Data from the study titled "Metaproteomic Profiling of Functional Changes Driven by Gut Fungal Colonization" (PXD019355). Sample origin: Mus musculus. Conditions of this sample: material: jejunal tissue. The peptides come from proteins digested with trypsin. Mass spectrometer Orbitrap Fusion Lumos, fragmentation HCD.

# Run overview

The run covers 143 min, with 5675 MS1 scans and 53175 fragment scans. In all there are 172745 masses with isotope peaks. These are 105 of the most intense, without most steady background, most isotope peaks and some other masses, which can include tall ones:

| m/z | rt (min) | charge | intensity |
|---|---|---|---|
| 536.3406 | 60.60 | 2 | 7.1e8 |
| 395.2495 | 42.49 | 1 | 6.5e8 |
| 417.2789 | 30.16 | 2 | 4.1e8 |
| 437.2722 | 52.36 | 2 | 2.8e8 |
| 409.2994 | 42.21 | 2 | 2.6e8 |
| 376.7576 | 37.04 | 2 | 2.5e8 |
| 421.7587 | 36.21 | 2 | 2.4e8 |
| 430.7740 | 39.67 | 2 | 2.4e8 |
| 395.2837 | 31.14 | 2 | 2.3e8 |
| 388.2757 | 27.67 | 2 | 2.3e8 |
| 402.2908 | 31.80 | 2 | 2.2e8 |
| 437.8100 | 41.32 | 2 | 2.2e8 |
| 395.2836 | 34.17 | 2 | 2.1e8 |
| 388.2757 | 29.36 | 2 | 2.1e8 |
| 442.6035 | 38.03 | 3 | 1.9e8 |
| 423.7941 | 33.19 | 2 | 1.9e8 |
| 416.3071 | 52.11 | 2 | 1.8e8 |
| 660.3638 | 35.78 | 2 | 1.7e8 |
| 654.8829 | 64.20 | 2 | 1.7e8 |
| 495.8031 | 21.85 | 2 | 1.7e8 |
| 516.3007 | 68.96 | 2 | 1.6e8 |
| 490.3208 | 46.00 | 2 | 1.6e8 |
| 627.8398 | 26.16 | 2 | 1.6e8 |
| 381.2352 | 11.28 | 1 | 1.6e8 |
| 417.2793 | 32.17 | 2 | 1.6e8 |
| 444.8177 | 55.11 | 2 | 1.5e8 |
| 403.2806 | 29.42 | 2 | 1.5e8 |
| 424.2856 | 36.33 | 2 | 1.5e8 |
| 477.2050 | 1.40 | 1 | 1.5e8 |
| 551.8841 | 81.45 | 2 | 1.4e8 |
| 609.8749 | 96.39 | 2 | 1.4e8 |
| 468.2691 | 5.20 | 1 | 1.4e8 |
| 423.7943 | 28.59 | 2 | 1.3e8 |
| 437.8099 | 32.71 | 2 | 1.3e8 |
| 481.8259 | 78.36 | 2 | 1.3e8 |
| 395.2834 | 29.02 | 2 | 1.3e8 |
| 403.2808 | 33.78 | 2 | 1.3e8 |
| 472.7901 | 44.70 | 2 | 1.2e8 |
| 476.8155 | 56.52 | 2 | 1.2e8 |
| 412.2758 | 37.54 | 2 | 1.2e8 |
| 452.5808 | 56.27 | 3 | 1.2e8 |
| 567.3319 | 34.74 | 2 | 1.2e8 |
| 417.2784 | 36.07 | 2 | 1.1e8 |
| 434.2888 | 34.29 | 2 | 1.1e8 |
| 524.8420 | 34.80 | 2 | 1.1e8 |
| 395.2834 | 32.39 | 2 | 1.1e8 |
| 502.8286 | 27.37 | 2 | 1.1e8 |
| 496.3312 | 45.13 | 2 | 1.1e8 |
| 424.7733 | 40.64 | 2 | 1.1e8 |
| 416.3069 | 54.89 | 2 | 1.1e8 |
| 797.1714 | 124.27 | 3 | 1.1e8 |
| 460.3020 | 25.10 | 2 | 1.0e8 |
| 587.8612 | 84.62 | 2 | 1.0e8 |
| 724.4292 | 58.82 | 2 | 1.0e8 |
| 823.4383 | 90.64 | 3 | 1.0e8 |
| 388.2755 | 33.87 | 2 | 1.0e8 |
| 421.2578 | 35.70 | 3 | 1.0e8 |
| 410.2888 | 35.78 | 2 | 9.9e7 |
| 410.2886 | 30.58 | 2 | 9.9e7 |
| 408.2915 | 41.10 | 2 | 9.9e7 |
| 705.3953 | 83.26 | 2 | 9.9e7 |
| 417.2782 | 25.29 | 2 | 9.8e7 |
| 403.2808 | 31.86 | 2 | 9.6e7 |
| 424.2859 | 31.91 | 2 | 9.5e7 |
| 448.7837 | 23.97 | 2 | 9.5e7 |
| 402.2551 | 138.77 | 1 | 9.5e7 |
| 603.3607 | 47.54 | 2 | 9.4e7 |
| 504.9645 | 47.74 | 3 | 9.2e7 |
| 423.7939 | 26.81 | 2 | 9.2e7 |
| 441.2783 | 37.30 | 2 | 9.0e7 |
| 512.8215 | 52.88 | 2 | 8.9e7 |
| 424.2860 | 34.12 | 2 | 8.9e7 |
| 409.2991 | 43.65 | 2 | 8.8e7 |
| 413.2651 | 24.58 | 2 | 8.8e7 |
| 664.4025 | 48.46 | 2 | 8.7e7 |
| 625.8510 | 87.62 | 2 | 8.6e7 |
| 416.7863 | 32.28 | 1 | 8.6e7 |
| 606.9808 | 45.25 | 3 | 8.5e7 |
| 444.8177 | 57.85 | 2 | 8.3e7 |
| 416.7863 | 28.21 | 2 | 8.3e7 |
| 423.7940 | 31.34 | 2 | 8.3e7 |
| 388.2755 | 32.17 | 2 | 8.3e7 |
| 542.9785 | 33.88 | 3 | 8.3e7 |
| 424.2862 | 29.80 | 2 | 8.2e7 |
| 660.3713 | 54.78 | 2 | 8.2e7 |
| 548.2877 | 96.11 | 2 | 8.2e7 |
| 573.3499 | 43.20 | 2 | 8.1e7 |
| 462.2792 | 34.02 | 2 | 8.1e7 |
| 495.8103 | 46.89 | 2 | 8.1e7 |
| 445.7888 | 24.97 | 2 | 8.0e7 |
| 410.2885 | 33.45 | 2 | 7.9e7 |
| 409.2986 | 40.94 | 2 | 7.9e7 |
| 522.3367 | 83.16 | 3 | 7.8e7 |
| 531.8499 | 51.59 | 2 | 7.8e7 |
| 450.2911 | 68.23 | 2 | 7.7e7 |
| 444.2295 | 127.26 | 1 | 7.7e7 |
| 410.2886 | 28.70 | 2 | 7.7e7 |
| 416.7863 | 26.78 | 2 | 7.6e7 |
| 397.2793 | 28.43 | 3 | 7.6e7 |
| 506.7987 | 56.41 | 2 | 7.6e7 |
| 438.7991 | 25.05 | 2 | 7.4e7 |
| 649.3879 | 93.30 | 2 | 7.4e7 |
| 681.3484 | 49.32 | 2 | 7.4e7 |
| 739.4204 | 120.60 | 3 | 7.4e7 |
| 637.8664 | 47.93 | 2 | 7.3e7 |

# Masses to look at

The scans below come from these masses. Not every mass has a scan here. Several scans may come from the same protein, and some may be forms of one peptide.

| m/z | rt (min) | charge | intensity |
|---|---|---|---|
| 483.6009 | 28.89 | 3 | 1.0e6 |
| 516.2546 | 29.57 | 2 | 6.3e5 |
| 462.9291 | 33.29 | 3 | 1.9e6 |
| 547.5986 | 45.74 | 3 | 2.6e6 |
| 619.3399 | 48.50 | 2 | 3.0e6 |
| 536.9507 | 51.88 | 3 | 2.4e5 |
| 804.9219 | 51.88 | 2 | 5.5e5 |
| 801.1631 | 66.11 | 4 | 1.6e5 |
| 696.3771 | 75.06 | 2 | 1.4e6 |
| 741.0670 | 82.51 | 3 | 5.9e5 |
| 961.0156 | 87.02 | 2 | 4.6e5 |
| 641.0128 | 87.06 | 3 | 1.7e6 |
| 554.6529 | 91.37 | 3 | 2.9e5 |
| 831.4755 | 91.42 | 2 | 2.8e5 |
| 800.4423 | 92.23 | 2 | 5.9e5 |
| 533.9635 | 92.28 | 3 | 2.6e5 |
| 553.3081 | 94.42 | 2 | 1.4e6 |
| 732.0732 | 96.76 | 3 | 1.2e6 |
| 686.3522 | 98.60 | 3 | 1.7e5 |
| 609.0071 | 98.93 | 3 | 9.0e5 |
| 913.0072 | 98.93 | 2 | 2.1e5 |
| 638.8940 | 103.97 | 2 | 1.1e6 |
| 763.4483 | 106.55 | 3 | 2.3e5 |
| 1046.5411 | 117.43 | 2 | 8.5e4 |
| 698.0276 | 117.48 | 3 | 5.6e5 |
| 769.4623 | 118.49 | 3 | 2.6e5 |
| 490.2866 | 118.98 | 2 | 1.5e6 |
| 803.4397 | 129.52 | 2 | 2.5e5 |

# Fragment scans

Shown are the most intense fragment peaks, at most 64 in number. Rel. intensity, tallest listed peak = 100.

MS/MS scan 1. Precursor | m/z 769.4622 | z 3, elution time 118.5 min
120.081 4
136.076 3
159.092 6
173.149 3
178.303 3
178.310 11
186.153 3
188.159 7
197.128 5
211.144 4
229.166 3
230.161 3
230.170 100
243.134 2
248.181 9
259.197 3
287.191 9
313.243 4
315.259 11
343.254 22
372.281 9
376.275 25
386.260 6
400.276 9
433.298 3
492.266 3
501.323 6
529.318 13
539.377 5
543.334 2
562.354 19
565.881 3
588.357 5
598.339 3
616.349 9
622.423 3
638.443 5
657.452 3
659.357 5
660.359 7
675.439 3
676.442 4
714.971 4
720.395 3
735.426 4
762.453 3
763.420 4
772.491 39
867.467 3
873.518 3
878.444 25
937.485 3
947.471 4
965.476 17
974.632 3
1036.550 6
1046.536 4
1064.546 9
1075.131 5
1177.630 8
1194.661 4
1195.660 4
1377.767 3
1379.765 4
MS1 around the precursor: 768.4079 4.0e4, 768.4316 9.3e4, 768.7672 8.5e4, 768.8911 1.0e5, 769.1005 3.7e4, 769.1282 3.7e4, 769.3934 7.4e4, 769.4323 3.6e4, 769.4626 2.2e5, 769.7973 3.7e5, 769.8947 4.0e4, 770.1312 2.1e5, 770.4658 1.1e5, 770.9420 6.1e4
Proposed sequence: [+229.1629]-GIESFDSVLK[+229.1629]PLWK[+229.1629] (99%)
Annotation:
120.081 → imm. F
159.092 → imm. W
211.144 → internal PL
230.170 → intact tag
243.134 → internal IE
259.197 → a1
287.191 → b1
372.281 → a2
376.275 → y1
400.276 → b2
501.323 → a3
529.318 → b3
562.354 → y2
588.357 → a4
598.339 → b4-H2O
616.349 → b4
657.452 → internal SVLK[+229.1629]
675.439 → y3
714.971 → y8++
735.426 → a5
763.420 → b5
772.491 → y4
878.444 → b6
937.485 → a7
947.471 → b7-H2O
965.476 → b7
1036.550 → a8
1046.536 → b8-H2O
1064.546 → b8
1177.630 → b9

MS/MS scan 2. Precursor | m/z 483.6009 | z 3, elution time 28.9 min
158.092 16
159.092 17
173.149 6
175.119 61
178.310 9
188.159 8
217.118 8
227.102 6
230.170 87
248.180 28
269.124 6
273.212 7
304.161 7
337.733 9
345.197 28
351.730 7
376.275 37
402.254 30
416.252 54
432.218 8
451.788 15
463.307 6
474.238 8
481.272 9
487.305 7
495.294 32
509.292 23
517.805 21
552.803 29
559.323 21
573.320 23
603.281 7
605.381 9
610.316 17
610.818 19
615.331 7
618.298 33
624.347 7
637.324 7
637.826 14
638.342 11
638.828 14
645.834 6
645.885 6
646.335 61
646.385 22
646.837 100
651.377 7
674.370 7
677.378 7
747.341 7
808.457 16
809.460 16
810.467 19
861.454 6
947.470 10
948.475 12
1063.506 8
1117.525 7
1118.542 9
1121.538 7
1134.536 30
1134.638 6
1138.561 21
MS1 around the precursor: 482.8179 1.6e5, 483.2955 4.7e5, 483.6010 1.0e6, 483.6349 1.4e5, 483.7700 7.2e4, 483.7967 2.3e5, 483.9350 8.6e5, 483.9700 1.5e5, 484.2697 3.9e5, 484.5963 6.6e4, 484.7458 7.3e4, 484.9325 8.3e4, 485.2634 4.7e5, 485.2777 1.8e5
Proposed sequence: [+229.1629]-DK[+229.1629]EWQER (99%)
Annotation:
158.092 → y1-NH3
159.092 → imm. W
175.119 → y1
230.170 → intact tag
304.161 → y2
345.197 → b1
351.730 → b2++
416.252 → b3++
432.218 → y3
509.292 → b4++
552.803 → y6++
573.320 → b5++
618.298 → y4
747.341 → y5

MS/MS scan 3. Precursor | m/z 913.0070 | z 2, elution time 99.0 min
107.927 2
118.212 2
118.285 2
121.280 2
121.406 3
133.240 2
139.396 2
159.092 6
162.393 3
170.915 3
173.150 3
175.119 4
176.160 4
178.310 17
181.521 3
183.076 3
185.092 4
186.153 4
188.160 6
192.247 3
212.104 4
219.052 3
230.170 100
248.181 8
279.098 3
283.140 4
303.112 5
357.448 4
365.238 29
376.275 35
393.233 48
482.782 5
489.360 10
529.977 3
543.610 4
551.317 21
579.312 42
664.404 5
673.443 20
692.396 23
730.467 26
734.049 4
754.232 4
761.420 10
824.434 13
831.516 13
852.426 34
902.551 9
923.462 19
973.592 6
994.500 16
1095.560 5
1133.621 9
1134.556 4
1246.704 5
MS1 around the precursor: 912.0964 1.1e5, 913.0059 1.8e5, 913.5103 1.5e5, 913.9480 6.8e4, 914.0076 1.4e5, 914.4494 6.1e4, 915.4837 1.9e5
Proposed sequence: [+229.1629]-YWLC[+57.0215]AATGPSIK[+229.1629] (99%)
Annotation:
159.092 → imm. W
185.092 → internal PS
230.170 → intact tag
303.112 → internal C[+57.0215]AA
365.238 → a1
376.275 → y1
393.233 → b1
489.360 → y2
551.317 → a2
579.312 → b2
664.404 → a3
673.443 → y4
692.396 → b3
730.467 → y5
824.434 → a4
831.516 → y6
852.426 → b4
902.551 → y7
923.462 → b5
973.592 → y8
994.500 → b6
1095.560 → b7
1133.621 → y9
1134.556 → b8-H2O
1246.704 → y10

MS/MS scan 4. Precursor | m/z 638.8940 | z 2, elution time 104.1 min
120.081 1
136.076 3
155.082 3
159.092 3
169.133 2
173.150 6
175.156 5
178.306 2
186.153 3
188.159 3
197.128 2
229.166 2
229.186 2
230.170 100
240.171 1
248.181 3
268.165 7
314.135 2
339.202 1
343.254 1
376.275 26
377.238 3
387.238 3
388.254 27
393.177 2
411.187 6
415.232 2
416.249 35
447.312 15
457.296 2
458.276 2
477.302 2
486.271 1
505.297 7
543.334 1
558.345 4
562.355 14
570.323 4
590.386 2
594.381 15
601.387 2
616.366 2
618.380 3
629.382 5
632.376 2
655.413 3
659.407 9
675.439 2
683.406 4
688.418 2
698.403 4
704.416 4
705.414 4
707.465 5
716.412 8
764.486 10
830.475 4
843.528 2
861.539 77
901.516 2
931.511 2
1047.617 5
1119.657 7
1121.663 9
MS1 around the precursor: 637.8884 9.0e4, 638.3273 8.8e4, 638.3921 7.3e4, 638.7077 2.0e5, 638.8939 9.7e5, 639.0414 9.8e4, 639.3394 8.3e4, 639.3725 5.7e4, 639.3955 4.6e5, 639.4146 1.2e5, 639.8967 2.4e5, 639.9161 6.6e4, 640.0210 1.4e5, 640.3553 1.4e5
Proposed sequence: [+229.1629]-WPGLFAK[+229.1629] (99%)
Annotation:
120.081 → imm. F
155.082 → internal PG
159.092 → imm. W
230.170 → intact tag
268.165 → internal PGL
376.275 → y1
388.254 → a1
415.232 → internal PGLF
416.249 → b1
447.312 → y2
486.271 → internal PGLFA
570.323 → b3
594.381 → y3
655.413 → a4
683.406 → b4
707.465 → y4
764.486 → y5
830.475 → b5
861.539 → y6
901.516 → b6

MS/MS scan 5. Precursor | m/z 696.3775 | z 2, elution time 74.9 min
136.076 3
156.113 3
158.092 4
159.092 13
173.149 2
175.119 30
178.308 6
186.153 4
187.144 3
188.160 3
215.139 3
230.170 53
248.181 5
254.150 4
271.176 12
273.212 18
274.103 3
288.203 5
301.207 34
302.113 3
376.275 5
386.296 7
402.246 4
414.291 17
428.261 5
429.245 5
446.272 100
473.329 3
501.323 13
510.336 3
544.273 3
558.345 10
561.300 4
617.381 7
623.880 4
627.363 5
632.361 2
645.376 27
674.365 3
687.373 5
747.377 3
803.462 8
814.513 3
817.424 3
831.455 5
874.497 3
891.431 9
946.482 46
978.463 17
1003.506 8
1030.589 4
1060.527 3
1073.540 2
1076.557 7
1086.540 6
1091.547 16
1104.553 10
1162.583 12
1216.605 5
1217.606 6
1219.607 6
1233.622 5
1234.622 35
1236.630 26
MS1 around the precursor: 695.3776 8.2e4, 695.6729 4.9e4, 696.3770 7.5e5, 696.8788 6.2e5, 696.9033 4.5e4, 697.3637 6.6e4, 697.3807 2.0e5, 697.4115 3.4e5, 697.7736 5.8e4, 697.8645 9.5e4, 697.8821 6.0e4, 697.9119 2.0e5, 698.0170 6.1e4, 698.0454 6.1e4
Proposed sequence: [+229.1629]-ALSGSWDGTLR (99%)
Annotation:
158.092 → y1-NH3
159.092 → imm. W
175.119 → y1
187.144 → internal TL-CO
215.139 → internal TL
230.170 → intact tag
271.176 → y2-NH3
273.212 → a1
274.103 → internal DGT
288.203 → y2
301.207 → b1
302.113 → internal WD
386.296 → a2
414.291 → b2
428.261 → y4-H2O
429.245 → y4-NH3
446.272 → y4
473.329 → a3
501.323 → b3
544.273 → y5-NH3
558.345 → b4
561.300 → y5
617.381 → a5
627.363 → b5-H2O
645.376 → b5
687.373 → precursor-H2O++
747.377 → y6
803.462 → a6
831.455 → b6
891.431 → y8
946.482 → b7
978.463 → y9
1003.506 → b8
1073.540 → y10-H2O
1076.557 → a9
1086.540 → b9-H2O
1091.547 → y10
1104.553 → b9

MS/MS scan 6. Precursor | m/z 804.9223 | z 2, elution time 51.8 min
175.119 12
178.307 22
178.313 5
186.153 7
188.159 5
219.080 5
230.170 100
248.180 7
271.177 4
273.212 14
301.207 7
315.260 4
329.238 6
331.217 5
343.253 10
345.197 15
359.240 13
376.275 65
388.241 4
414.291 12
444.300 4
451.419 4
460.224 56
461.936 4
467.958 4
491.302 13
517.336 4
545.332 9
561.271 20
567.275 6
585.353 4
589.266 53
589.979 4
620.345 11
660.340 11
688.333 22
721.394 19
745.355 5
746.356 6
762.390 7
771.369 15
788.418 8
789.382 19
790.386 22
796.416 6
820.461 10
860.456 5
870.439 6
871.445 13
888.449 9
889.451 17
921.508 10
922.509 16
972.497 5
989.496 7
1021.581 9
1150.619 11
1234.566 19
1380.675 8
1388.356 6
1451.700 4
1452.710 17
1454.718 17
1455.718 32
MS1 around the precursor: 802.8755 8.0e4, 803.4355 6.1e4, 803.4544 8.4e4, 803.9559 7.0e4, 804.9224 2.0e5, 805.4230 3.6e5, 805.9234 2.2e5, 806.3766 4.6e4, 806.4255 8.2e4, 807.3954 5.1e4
Proposed sequence: [+229.1629]-DDEVTVTEDK[+229.1629] (99%)
Annotation:
230.170 → intact tag
345.197 → b1
376.275 → y1
460.224 → b2
491.302 → y2
561.271 → a3
589.266 → b3
620.345 → y3
660.340 → a4
688.333 → b4
721.394 → y4
771.369 → b5-H2O
789.382 → b5
820.461 → y5
860.456 → a6
870.439 → b6-H2O
888.449 → b6
921.508 → y6
989.496 → b7

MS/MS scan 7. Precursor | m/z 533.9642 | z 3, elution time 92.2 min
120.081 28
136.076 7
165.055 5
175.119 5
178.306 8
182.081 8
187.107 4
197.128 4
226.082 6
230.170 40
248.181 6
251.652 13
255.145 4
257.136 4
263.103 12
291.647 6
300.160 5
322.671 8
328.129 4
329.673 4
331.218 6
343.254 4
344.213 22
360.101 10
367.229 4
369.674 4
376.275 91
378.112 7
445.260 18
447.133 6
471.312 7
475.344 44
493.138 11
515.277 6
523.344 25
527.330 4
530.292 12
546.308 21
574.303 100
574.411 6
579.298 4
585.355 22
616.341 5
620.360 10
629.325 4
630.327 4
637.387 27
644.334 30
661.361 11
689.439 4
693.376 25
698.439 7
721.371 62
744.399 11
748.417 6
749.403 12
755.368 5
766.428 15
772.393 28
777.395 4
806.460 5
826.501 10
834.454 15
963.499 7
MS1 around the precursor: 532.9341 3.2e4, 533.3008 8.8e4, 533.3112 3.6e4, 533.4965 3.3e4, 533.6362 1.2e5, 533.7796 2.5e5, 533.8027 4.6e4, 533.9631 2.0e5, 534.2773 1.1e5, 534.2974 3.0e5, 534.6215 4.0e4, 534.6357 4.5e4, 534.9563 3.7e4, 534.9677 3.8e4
Proposed sequence: [+229.1629]-TNEFLENFK[+229.1629] (99%)
Annotation:
120.081 → imm. F
230.170 → intact tag
331.218 → b1
376.275 → y1
445.260 → b2
523.344 → y2
546.308 → a3
574.303 → b3
620.360 → y3-NH3
637.387 → y3
693.376 → a4
721.371 → b4
748.417 → y4-H2O
749.403 → y4-NH3
766.428 → y4
806.460 → a5
834.454 → b5
963.499 → b6

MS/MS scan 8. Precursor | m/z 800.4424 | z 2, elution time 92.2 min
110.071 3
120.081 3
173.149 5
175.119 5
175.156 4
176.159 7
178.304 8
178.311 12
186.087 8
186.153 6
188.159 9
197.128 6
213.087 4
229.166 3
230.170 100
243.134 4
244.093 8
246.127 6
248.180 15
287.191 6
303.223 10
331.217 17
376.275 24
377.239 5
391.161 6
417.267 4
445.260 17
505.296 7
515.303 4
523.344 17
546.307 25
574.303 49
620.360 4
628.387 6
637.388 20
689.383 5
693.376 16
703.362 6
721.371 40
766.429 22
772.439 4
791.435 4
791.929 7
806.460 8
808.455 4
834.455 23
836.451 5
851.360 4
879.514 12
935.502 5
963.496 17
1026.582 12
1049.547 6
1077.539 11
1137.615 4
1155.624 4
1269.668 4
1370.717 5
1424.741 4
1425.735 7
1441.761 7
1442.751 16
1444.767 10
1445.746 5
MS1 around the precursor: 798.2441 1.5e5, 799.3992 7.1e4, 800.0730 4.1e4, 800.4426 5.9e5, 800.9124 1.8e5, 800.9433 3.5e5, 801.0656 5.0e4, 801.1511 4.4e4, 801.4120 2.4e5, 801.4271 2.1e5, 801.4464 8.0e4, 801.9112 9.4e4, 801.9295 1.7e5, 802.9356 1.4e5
The same neutral mass as scan 7, in a different charge state and at about the same time. Recurring here: that scan's b3, b4, b5, b6, y1, y2, y3 and y4.
Proposed sequence: [+229.1629]-TNEFLENFK[+229.1629] (99%)
Annotation:
120.081 → imm. F
230.170 → intact tag
243.134 → internal LE
244.093 → internal NE
303.223 → a1
331.217 → b1
376.275 → y1
391.161 → internal NEF
417.267 → a2
445.260 → b2
523.344 → y2
546.307 → a3
574.303 → b3
620.360 → y3-NH3
637.388 → y3
693.376 → a4
703.362 → b4-H2O
721.371 → b4
766.429 → y4
791.435 → precursor-H2O++
791.929 → precursor-NH3++
806.460 → a5
834.455 → b5
879.514 → y5
935.502 → a6
963.496 → b6
1026.582 → y6
1049.547 → a7
1077.539 → b7
1137.615 → y7-H2O
1155.624 → y7
1269.668 → y8

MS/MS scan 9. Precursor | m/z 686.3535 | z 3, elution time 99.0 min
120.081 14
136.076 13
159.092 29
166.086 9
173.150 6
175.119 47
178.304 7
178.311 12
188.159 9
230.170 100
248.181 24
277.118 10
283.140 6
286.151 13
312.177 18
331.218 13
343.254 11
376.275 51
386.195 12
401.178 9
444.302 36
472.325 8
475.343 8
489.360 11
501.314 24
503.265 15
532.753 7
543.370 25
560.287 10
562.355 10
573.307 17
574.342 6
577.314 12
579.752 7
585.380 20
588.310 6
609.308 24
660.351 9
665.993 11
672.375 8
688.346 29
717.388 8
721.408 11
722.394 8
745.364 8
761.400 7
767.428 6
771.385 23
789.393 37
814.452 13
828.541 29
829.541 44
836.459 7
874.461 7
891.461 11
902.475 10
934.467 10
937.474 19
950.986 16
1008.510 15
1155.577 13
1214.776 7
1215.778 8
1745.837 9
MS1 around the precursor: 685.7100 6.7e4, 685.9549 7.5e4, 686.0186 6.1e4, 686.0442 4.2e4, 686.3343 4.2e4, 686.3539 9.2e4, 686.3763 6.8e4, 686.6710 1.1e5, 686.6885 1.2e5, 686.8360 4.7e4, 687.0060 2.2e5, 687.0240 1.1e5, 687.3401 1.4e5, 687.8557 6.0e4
Proposed sequence: [+229.1629]-SADGQTLFAGYTDNLVR (99%)
Annotation:
120.081 → imm. F
136.076 → imm. Y
175.119 → y1
230.170 → intact tag
501.314 → y4
503.265 → b3
560.287 → b4
660.351 → a5
688.346 → b5
717.388 → y6
761.400 → a6
771.385 → b6-H2O
789.393 → b6
902.475 → b7
937.474 → y8
1008.510 → y9
1155.577 → y10

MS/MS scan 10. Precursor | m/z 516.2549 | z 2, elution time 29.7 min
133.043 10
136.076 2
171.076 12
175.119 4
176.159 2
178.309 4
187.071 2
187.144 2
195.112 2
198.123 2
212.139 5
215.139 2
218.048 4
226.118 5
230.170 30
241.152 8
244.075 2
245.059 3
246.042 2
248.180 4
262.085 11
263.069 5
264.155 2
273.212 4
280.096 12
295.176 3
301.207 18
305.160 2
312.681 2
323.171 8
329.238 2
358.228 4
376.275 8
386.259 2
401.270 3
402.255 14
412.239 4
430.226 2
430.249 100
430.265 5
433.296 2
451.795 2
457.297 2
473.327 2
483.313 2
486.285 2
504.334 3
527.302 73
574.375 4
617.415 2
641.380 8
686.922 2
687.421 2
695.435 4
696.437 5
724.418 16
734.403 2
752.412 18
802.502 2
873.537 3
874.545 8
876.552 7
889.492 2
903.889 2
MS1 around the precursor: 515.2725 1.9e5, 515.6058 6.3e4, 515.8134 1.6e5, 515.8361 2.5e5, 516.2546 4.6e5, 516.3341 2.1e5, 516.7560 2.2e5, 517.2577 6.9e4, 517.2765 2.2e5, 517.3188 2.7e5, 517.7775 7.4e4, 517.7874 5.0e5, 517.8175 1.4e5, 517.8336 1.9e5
Proposed sequence: [+229.1629]-AEPPQC[+57.0215]T (75%)
Annotation:
133.043 → imm. C(cam)
195.112 → internal PP
198.123 → internal PQ-CO
226.118 → internal PQ
230.170 → intact tag
262.085 → y2-H2O
273.212 → a1
280.096 → y2
301.207 → b1
323.171 → internal PPQ
402.255 → a2
412.239 → b2-H2O
430.249 → b2
527.302 → b3
724.418 → a5
734.403 → b5-H2O
752.412 → b5

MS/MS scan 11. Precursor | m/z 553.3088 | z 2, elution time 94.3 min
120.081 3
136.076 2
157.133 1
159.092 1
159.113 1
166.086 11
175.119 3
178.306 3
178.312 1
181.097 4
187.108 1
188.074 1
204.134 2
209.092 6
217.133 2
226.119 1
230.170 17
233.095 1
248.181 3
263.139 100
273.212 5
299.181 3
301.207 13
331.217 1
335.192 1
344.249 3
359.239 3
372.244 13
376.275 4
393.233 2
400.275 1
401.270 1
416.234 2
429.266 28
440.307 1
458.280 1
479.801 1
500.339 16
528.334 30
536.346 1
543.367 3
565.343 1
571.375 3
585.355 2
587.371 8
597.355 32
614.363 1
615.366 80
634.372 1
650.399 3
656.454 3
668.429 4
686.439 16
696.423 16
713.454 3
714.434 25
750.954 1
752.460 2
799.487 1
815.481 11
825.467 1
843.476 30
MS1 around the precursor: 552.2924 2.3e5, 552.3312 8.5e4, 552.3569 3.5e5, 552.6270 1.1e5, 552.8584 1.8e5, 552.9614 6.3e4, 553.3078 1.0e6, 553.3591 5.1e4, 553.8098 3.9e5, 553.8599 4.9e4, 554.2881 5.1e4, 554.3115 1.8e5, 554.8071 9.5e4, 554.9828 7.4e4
Proposed sequence: [+229.1629]-AAGVSVEPF (99%)
Annotation:
120.081 → imm. F
159.113 → internal VS-CO
166.086 → y1
187.108 → internal VS
230.170 → intact tag
263.139 → y2
273.212 → a1
301.207 → b1
344.249 → a2
372.244 → b2
401.270 → a3
429.266 → b3
500.339 → a4
528.334 → b4
587.371 → a5
597.355 → b5-H2O
615.366 → b5
686.439 → a6
696.423 → b6-H2O
714.434 → b6
815.481 → a7
825.467 → b7-H2O
843.476 → b7

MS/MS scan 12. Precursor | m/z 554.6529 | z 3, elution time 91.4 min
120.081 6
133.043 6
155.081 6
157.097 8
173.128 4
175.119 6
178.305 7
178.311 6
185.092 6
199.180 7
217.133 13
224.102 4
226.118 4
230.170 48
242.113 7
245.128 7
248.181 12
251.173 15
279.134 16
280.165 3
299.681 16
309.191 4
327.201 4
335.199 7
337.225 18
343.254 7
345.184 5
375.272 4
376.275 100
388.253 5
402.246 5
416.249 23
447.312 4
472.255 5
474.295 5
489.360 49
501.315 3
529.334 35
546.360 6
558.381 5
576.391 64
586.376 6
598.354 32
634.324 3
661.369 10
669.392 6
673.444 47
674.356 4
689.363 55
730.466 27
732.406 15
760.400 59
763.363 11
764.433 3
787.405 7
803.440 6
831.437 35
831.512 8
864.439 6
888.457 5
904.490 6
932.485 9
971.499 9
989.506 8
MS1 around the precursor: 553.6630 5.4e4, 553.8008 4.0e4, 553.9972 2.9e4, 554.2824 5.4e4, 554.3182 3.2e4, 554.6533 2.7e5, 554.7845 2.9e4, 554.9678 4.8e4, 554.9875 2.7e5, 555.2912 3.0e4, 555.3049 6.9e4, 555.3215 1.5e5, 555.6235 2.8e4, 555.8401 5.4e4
Compared with scan 3, the neutral mass is about 163.06 Da lighter. Shared peaks include scan 3's y1, y2, y4, y5 and y6. Moved by the same mass: that scan's b2 to 416.249 (b1 here), b3 to 529.334 (b2 here), b4 to 689.363 (b3 here), b5 to 760.400 (b4 here), b6 to 831.437 (b5 here).
Proposed sequence: [+229.1629]-WLC[+57.0215]AATGPSIK[+229.1629] (99%)
Annotation:
133.043 → imm. C(cam)
155.081 → internal GP
157.097 → internal PS-CO
185.092 → internal PS
224.102 → internal GPS-H2O
230.170 → intact tag
242.113 → internal GPS
337.225 → y4++
376.275 → y1
388.253 → a1
416.249 → b1
489.360 → y2
529.334 → b2
558.381 → y3-H2O
576.391 → y3
661.369 → a3
673.444 → y4
689.363 → b3
730.466 → y5
732.406 → a4
760.400 → b4
803.440 → a5
831.437 → b5
831.512 → y6
904.490 → a6
932.485 → b6
971.499 → b7-H2O
989.506 → b7

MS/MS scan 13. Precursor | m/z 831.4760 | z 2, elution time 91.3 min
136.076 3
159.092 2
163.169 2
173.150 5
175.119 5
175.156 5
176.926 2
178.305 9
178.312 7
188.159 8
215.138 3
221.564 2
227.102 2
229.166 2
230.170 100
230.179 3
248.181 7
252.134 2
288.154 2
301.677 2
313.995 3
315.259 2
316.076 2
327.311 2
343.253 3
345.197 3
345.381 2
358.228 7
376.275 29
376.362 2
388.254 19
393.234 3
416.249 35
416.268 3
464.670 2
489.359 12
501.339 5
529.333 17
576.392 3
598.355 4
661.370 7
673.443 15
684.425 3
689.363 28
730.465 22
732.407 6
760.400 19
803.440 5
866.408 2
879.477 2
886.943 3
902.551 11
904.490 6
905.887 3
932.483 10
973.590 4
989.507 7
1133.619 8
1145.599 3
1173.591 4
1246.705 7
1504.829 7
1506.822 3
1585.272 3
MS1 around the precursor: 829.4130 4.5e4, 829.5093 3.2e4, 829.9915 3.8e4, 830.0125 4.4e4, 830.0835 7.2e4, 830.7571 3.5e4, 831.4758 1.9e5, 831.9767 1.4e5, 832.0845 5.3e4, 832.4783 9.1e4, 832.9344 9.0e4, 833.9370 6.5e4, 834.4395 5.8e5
Same neutral mass as scan 12, in a different charge state and at about the same time. Recurring here: that scan's b4, b6, b7, y1, y2, y3, y4 and y5.
Proposed sequence: [+229.1629]-WLC[+57.0215]AATGPSIK[+229.1629] (99%)
Annotation:
159.092 → imm. W
230.170 → intact tag
376.275 → y1
388.254 → a1
416.249 → b1
489.359 → y2
501.339 → a2
529.333 → b2
576.392 → y3
661.370 → a3
673.443 → y4
689.363 → b3
730.465 → y5
732.407 → a4
760.400 → b4
902.551 → y7
904.490 → a6
932.483 → b6
973.590 → y8
989.507 → b7
1133.619 → y9
1145.599 → a9
1173.591 → b9
1246.705 → y10

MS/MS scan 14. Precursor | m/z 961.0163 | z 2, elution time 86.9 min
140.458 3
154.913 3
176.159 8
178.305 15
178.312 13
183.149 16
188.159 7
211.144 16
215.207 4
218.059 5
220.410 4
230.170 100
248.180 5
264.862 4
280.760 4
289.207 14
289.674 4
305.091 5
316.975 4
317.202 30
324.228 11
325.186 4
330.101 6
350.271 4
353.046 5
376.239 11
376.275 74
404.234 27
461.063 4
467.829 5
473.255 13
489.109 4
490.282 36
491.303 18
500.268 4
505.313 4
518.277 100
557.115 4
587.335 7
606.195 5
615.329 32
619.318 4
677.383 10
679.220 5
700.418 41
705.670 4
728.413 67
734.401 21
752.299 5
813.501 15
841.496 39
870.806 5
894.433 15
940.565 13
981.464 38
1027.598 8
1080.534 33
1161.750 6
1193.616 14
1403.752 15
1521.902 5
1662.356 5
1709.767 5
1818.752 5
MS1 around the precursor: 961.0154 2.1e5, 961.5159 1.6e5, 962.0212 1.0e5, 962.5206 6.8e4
Proposed sequence: [+229.1629]-SSNPIIVSC[+57.0215]GWDK[+229.1629] (99%)
Annotation:
183.149 → internal PI-CO
211.144 → internal PI
218.059 → internal C[+57.0215]G
230.170 → intact tag
289.207 → a1
305.091 → internal SC[+57.0215]G
317.202 → b1
324.228 → internal PII
325.186 → internal NPI
376.239 → a2
376.275 → y1
404.234 → b2
490.282 → a3
491.303 → y2
500.268 → b3-H2O
518.277 → b3
587.335 → a4
615.329 → b4
677.383 → y3
700.418 → a5
728.413 → b5
734.401 → y4
813.501 → a6
841.496 → b6
894.433 → y5
940.565 → b7
981.464 → y6
1027.598 → b8
1080.534 → y7
1193.616 → y8
1403.752 → y10

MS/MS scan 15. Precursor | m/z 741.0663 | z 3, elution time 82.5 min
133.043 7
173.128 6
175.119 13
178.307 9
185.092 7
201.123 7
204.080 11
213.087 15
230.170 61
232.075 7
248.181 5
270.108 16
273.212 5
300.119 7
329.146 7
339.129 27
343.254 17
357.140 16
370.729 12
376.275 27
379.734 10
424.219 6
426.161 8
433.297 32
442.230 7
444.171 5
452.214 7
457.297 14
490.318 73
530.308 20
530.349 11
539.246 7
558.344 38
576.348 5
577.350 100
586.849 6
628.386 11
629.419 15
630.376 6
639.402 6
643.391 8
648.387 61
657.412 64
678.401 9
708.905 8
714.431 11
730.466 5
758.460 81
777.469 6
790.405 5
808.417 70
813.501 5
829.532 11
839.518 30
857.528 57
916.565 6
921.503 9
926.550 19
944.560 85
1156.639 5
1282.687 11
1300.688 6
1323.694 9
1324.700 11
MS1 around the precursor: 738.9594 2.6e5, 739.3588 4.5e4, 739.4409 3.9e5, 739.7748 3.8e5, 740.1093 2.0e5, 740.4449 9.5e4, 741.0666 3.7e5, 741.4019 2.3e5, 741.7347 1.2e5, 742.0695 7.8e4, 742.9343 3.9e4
Proposed sequence: [+229.1629]-LNTVTVSPDGSLC[+57.0215]ASGGK[+229.1629] (99%)
Annotation:
133.043 → imm. C(cam)
173.128 → internal TV-CO
185.092 → internal SP
201.123 → internal TV
204.080 → internal C[+57.0215]A-CO
213.087 → internal PD
230.170 → intact tag
232.075 → internal C[+57.0215]A
270.108 → internal PDG
300.119 → internal SPD
343.254 → b1
357.140 → internal SPDG
376.275 → y1
433.297 → y2
457.297 → b2
490.318 → y3
530.349 → a3
558.344 → b3
577.350 → y4
629.419 → a4
630.376 → y5-H2O
639.402 → b4-H2O
648.387 → y5
657.412 → b4
730.466 → a5
758.460 → b5
790.405 → y6-H2O
808.417 → y6
829.532 → a6
839.518 → b6-H2O
857.528 → b6
916.565 → a7
921.503 → y7
926.550 → b7-H2O
944.560 → b7
1156.639 → b9
1282.687 → b11-H2O
1300.688 → b11

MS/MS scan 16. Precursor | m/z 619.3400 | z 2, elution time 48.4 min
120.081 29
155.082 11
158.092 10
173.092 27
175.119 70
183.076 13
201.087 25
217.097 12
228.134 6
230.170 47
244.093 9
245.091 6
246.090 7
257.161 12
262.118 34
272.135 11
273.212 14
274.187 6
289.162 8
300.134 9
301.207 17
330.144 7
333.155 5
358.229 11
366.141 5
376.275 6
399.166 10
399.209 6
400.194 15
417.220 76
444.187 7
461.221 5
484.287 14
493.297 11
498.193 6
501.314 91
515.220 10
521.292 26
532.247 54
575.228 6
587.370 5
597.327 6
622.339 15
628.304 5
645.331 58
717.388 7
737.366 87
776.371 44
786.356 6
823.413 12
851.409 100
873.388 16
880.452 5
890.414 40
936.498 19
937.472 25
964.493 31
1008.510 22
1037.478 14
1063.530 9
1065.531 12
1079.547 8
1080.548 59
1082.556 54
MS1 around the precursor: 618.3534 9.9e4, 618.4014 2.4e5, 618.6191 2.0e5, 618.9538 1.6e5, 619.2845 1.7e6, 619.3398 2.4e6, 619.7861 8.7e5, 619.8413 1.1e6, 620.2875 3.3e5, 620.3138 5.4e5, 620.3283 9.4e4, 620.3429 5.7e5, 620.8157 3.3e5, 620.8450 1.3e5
Relative to scan 9, this peptide measures about 819.37 Da lighter. The peaks in common include scan 9's y1, y4, y6 and y8.
Proposed sequence: [+229.1629]-AGYTDNLVR (99%)
Annotation:
158.092 → y1-NH3
175.119 → y1
230.170 → intact tag
257.161 → y2-NH3
273.212 → a1
274.187 → y2
301.207 → b1
358.229 → b2
484.287 → y4-NH3
493.297 → a3
501.314 → y4
521.292 → b3
622.339 → b4
717.388 → y6
737.366 → b5
823.413 → a6
851.409 → b6
880.452 → y7
936.498 → a7
937.472 → y8
964.493 → b7

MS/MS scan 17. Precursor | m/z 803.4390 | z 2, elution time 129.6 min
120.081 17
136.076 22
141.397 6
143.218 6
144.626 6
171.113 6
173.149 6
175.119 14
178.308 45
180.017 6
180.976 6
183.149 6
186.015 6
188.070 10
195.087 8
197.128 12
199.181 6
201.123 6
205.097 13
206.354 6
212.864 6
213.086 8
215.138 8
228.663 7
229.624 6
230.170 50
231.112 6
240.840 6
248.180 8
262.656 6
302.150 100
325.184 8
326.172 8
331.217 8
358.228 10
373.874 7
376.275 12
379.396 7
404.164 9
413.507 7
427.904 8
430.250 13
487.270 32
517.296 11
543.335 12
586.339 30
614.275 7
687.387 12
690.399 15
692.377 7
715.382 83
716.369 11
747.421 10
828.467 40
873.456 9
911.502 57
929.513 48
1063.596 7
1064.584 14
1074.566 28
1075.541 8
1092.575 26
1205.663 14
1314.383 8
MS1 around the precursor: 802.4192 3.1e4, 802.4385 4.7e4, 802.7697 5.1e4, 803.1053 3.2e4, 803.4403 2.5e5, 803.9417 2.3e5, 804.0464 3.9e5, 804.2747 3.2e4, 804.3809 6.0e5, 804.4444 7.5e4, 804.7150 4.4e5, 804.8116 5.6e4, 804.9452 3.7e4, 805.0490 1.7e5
Proposed sequence: [+229.1629]-QEVEITYLVPW (99%)
Annotation:
136.076 → imm. Y
197.128 → internal VP
205.097 → y1
215.138 → internal IT
230.170 → intact tag
302.150 → y2
358.228 → b1
487.270 → b2
586.339 → b3
687.387 → a4
715.382 → b4
828.467 → b5
911.502 → b6-H2O
929.513 → b6
1064.584 → a7
1074.566 → b7-H2O
1075.541 → b7-NH3
1092.575 → b7
1205.663 → b8

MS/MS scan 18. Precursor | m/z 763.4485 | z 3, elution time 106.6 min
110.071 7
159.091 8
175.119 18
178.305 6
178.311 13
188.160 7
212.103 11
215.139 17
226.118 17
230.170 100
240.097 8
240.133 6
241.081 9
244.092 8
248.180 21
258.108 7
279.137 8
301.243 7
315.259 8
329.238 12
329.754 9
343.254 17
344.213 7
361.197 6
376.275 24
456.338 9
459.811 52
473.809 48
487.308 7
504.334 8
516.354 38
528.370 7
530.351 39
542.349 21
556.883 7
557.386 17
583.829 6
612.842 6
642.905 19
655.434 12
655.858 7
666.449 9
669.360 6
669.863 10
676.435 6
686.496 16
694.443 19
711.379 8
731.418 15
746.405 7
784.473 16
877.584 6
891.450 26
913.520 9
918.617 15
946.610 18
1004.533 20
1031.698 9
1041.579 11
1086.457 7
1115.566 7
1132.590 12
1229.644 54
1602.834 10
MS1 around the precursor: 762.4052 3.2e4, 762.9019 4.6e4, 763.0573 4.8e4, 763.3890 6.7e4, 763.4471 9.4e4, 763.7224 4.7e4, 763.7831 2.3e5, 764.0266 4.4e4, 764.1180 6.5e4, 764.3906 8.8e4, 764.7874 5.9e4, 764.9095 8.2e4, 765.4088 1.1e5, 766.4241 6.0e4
Proposed sequence: [+229.1629]-VK[+229.1629]PYLPQIC[+57.0215]GTVLWR (99%)
Annotation:
159.091 → imm. W
175.119 → y1
230.170 → intact tag
301.243 → a1
329.238 → b1
361.197 → y2
473.809 → b4++
530.351 → b5++
642.905 → b7++
686.496 → b2
731.418 → y6
891.450 → y7
918.617 → a4
946.610 → b4
1004.533 → y8
1115.566 → y9-NH3
1132.590 → y9
1229.644 → y10
1602.834 → y13

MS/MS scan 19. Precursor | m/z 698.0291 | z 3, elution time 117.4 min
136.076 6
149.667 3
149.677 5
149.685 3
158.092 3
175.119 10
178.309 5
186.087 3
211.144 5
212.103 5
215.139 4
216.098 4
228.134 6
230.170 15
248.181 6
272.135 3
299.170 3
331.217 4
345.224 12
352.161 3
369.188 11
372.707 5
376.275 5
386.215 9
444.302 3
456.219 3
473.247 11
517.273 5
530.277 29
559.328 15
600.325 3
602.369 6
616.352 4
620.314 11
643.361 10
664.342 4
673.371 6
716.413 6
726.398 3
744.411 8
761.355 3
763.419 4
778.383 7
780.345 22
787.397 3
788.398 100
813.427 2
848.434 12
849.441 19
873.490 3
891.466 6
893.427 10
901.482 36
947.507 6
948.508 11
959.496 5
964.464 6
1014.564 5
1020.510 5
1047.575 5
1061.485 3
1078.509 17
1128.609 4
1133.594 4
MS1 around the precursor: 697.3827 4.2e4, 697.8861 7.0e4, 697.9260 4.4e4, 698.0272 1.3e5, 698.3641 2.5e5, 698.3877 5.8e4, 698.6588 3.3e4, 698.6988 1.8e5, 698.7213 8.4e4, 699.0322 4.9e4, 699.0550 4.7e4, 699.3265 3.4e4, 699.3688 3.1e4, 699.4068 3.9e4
Proposed sequence: [+229.1629]-TLDGGDIINALC[+57.0215]FSPNR (99%)
Annotation:
158.092 → y1-NH3
175.119 → y1
186.087 → internal NA
212.103 → internal PN
228.134 → internal IN
230.170 → intact tag
272.135 → y2-NH3
299.170 → internal INA
331.217 → b1
369.188 → y3-NH3
386.215 → y3
444.302 → b2
456.219 → y4-NH3
473.247 → y4
559.328 → b3
616.352 → b4
620.314 → y5
673.371 → b5
780.345 → y6
788.398 → b6
873.490 → a7
893.427 → y7
901.482 → b7
964.464 → y8
1014.564 → b8
1061.485 → y9-NH3
1078.509 → y9
1128.609 → b9

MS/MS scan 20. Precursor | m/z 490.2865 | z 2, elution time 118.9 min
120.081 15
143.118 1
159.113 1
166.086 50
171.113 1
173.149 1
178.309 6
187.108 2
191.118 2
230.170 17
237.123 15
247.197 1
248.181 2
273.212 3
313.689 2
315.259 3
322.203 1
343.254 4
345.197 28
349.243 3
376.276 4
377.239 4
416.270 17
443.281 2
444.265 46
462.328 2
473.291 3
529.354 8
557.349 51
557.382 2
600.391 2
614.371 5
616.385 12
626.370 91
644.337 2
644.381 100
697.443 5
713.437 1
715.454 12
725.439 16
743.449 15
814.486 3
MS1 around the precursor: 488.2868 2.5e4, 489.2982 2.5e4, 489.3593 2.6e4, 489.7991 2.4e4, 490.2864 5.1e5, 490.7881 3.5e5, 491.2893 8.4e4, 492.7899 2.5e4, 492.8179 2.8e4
Proposed sequence: [+229.1629]-DVLSVAF (98%)
Annotation:
120.081 → imm. F
143.118 → internal VA-CO
159.113 → internal SV-CO
166.086 → y1
171.113 → internal VA
187.108 → internal SV
230.170 → intact tag
237.123 → y2
345.197 → b1
416.270 → a2
444.265 → b2
529.354 → a3
557.349 → b3
616.385 → a4
626.370 → b4-H2O
644.381 → b4
715.454 → a5
725.439 → b5-H2O
743.449 → b5
814.486 → b6

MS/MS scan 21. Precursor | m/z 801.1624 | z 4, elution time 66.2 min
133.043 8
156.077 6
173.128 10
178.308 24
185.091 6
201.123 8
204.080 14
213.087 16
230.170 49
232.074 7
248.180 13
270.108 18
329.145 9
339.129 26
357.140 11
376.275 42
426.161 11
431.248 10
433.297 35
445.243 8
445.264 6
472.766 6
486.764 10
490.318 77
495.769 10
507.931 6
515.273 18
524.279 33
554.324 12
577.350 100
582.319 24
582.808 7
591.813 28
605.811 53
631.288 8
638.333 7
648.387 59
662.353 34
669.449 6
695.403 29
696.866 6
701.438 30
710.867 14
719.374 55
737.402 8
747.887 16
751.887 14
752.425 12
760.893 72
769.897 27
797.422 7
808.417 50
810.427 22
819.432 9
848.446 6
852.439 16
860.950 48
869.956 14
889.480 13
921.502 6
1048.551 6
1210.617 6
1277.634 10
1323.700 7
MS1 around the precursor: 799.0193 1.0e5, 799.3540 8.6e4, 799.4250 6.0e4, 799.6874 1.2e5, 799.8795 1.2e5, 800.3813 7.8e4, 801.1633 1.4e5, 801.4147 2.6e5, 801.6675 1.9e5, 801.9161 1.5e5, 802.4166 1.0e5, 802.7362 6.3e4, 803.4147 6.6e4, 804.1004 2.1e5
Relative to scan 15, the neutral mass is about 980.44 Da heavier. The peaks in common include that scan's y1, y2, y3, y4, y5, y6 and y7. Moved by the same mass: scan 15's b1 to 1323.700 (b10 here).
Proposed sequence: [+229.1629]-TNHIGHTGYLNTVTVSPDGSLC[+57.0215]ASGGK[+229.1629] (99%)
Annotation:
133.043 → imm. C(cam)
173.128 → internal TV-CO
185.091 → internal SP
201.123 → internal TV
204.080 → internal C[+57.0215]A-CO
213.087 → internal PD
230.170 → intact tag
232.074 → internal C[+57.0215]A
270.108 → internal PDG
357.140 → internal SPDG
376.275 → y1
433.297 → y2
445.243 → b6++
445.264 → b2
486.764 → b7-H2O++
490.318 → y3
495.769 → b7++
515.273 → b8-H2O++
524.279 → b8++
554.324 → a3
577.350 → y4
582.319 → b3
605.811 → b9++
648.387 → y5
662.353 → b10++
695.403 → b4
710.867 → b11-NH3++
719.374 → b11++
752.425 → b5
760.893 → b12-H2O++
769.897 → b12++
808.417 → y6
810.427 → b13-H2O++
819.432 → b13++
860.950 → b14-H2O++
869.956 → b14++
889.480 → b6
921.502 → y7
1210.617 → b9
1277.634 → y11
1323.700 → b10

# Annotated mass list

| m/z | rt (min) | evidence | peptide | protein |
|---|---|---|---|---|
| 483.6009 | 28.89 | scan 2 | [+229.1629]-DK[+229.1629]EWQER | Nipsnap3b |
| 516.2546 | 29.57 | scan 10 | [+229.1629]-AEPPQC[+57.0215]T (uncertain) | Rack1, if the peptide is right |
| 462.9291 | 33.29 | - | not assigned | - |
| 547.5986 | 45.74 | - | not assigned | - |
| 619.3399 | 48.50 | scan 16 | [+229.1629]-AGYTDNLVR | Rack1 |
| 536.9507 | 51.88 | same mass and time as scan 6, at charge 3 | [+229.1629]-DDEVTVTEDK[+229.1629] | Rplp1 |
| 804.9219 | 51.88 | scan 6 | [+229.1629]-DDEVTVTEDK[+229.1629] | Rplp1 |
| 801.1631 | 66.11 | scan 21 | [+229.1629]-TNHIGHTGYLNTVTVSPDGSLC[+57.0215]ASGGK[+229.1629] | Rack1 |
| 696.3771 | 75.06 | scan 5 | [+229.1629]-ALSGSWDGTLR | Rack1 |
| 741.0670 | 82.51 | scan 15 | [+229.1629]-LNTVTVSPDGSLC[+57.0215]ASGGK[+229.1629] | Rack1 |
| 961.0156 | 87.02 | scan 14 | [+229.1629]-SSNPIIVSC[+57.0215]GWDK[+229.1629] | Rack1 |
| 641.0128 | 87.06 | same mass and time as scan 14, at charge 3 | [+229.1629]-SSNPIIVSC[+57.0215]GWDK[+229.1629] | Rack1 |
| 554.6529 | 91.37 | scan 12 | [+229.1629]-WLC[+57.0215]AATGPSIK[+229.1629] | Rack1 |
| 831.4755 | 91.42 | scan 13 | [+229.1629]-WLC[+57.0215]AATGPSIK[+229.1629] | Rack1 |
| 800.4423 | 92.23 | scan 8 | [+229.1629]-TNEFLENFK[+229.1629] | Nipsnap3b |
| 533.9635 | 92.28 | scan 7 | [+229.1629]-TNEFLENFK[+229.1629] | Nipsnap3b |
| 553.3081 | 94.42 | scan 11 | [+229.1629]-AAGVSVEPF | Rplp1 |
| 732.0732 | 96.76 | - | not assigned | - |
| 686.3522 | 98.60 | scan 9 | [+229.1629]-SADGQTLFAGYTDNLVR | Rack1 |
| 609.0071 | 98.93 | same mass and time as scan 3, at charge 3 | [+229.1629]-YWLC[+57.0215]AATGPSIK[+229.1629] | Rack1 |
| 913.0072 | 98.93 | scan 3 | [+229.1629]-YWLC[+57.0215]AATGPSIK[+229.1629] | Rack1 |
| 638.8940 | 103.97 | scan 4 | [+229.1629]-WPGLFAK[+229.1629] | Rplp1 |
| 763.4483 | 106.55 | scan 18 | [+229.1629]-VK[+229.1629]PYLPQIC[+57.0215]GTVLWR | Sf3b1 |
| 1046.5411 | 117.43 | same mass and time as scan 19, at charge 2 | [+229.1629]-TLDGGDIINALC[+57.0215]FSPNR | Rack1 |
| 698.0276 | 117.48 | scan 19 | [+229.1629]-TLDGGDIINALC[+57.0215]FSPNR | Rack1 |
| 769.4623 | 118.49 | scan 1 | [+229.1629]-GIESFDSVLK[+229.1629]PLWK[+229.1629] | Sf3b1 |
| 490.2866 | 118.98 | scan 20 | [+229.1629]-DVLSVAF | Rack1 |
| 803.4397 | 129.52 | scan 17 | [+229.1629]-QEVEITYLVPW | Nipsnap3b |

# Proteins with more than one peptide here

- Scans 1 and 18: 2 peptides of Splicing factor 3B subunit 1 (Sf3b1, Q99NB9). These scans cover residues 720-733 and 925-939 of its 1304 residues.
- Scans 2, 7, 8 and 17: 3 peptides of Protein NipSnap homolog 3B (Nipsnap3b, Q9CQE1). These scans cover residues 49-57, 106-112 and 124-134 of its 247 residues.
- Scans 3, 5, 9, 12, 13, 14, 15, 16, 19, 20 and 21: 10 peptides of Small ribosomal subunit protein RACK1 (Rack1, P68040). These scans cover residues 78-88, 107-113, 160-172, 186-212, 229-257 and 292-308 of its 317 residues. Scan 10 may belong here too.
- Scans 4, 6 and 11: 3 peptides of Large ribosomal subunit protein P1 (Rplp1, P47955). These scans cover residues 18-27 and 34-49 of its 114 residues.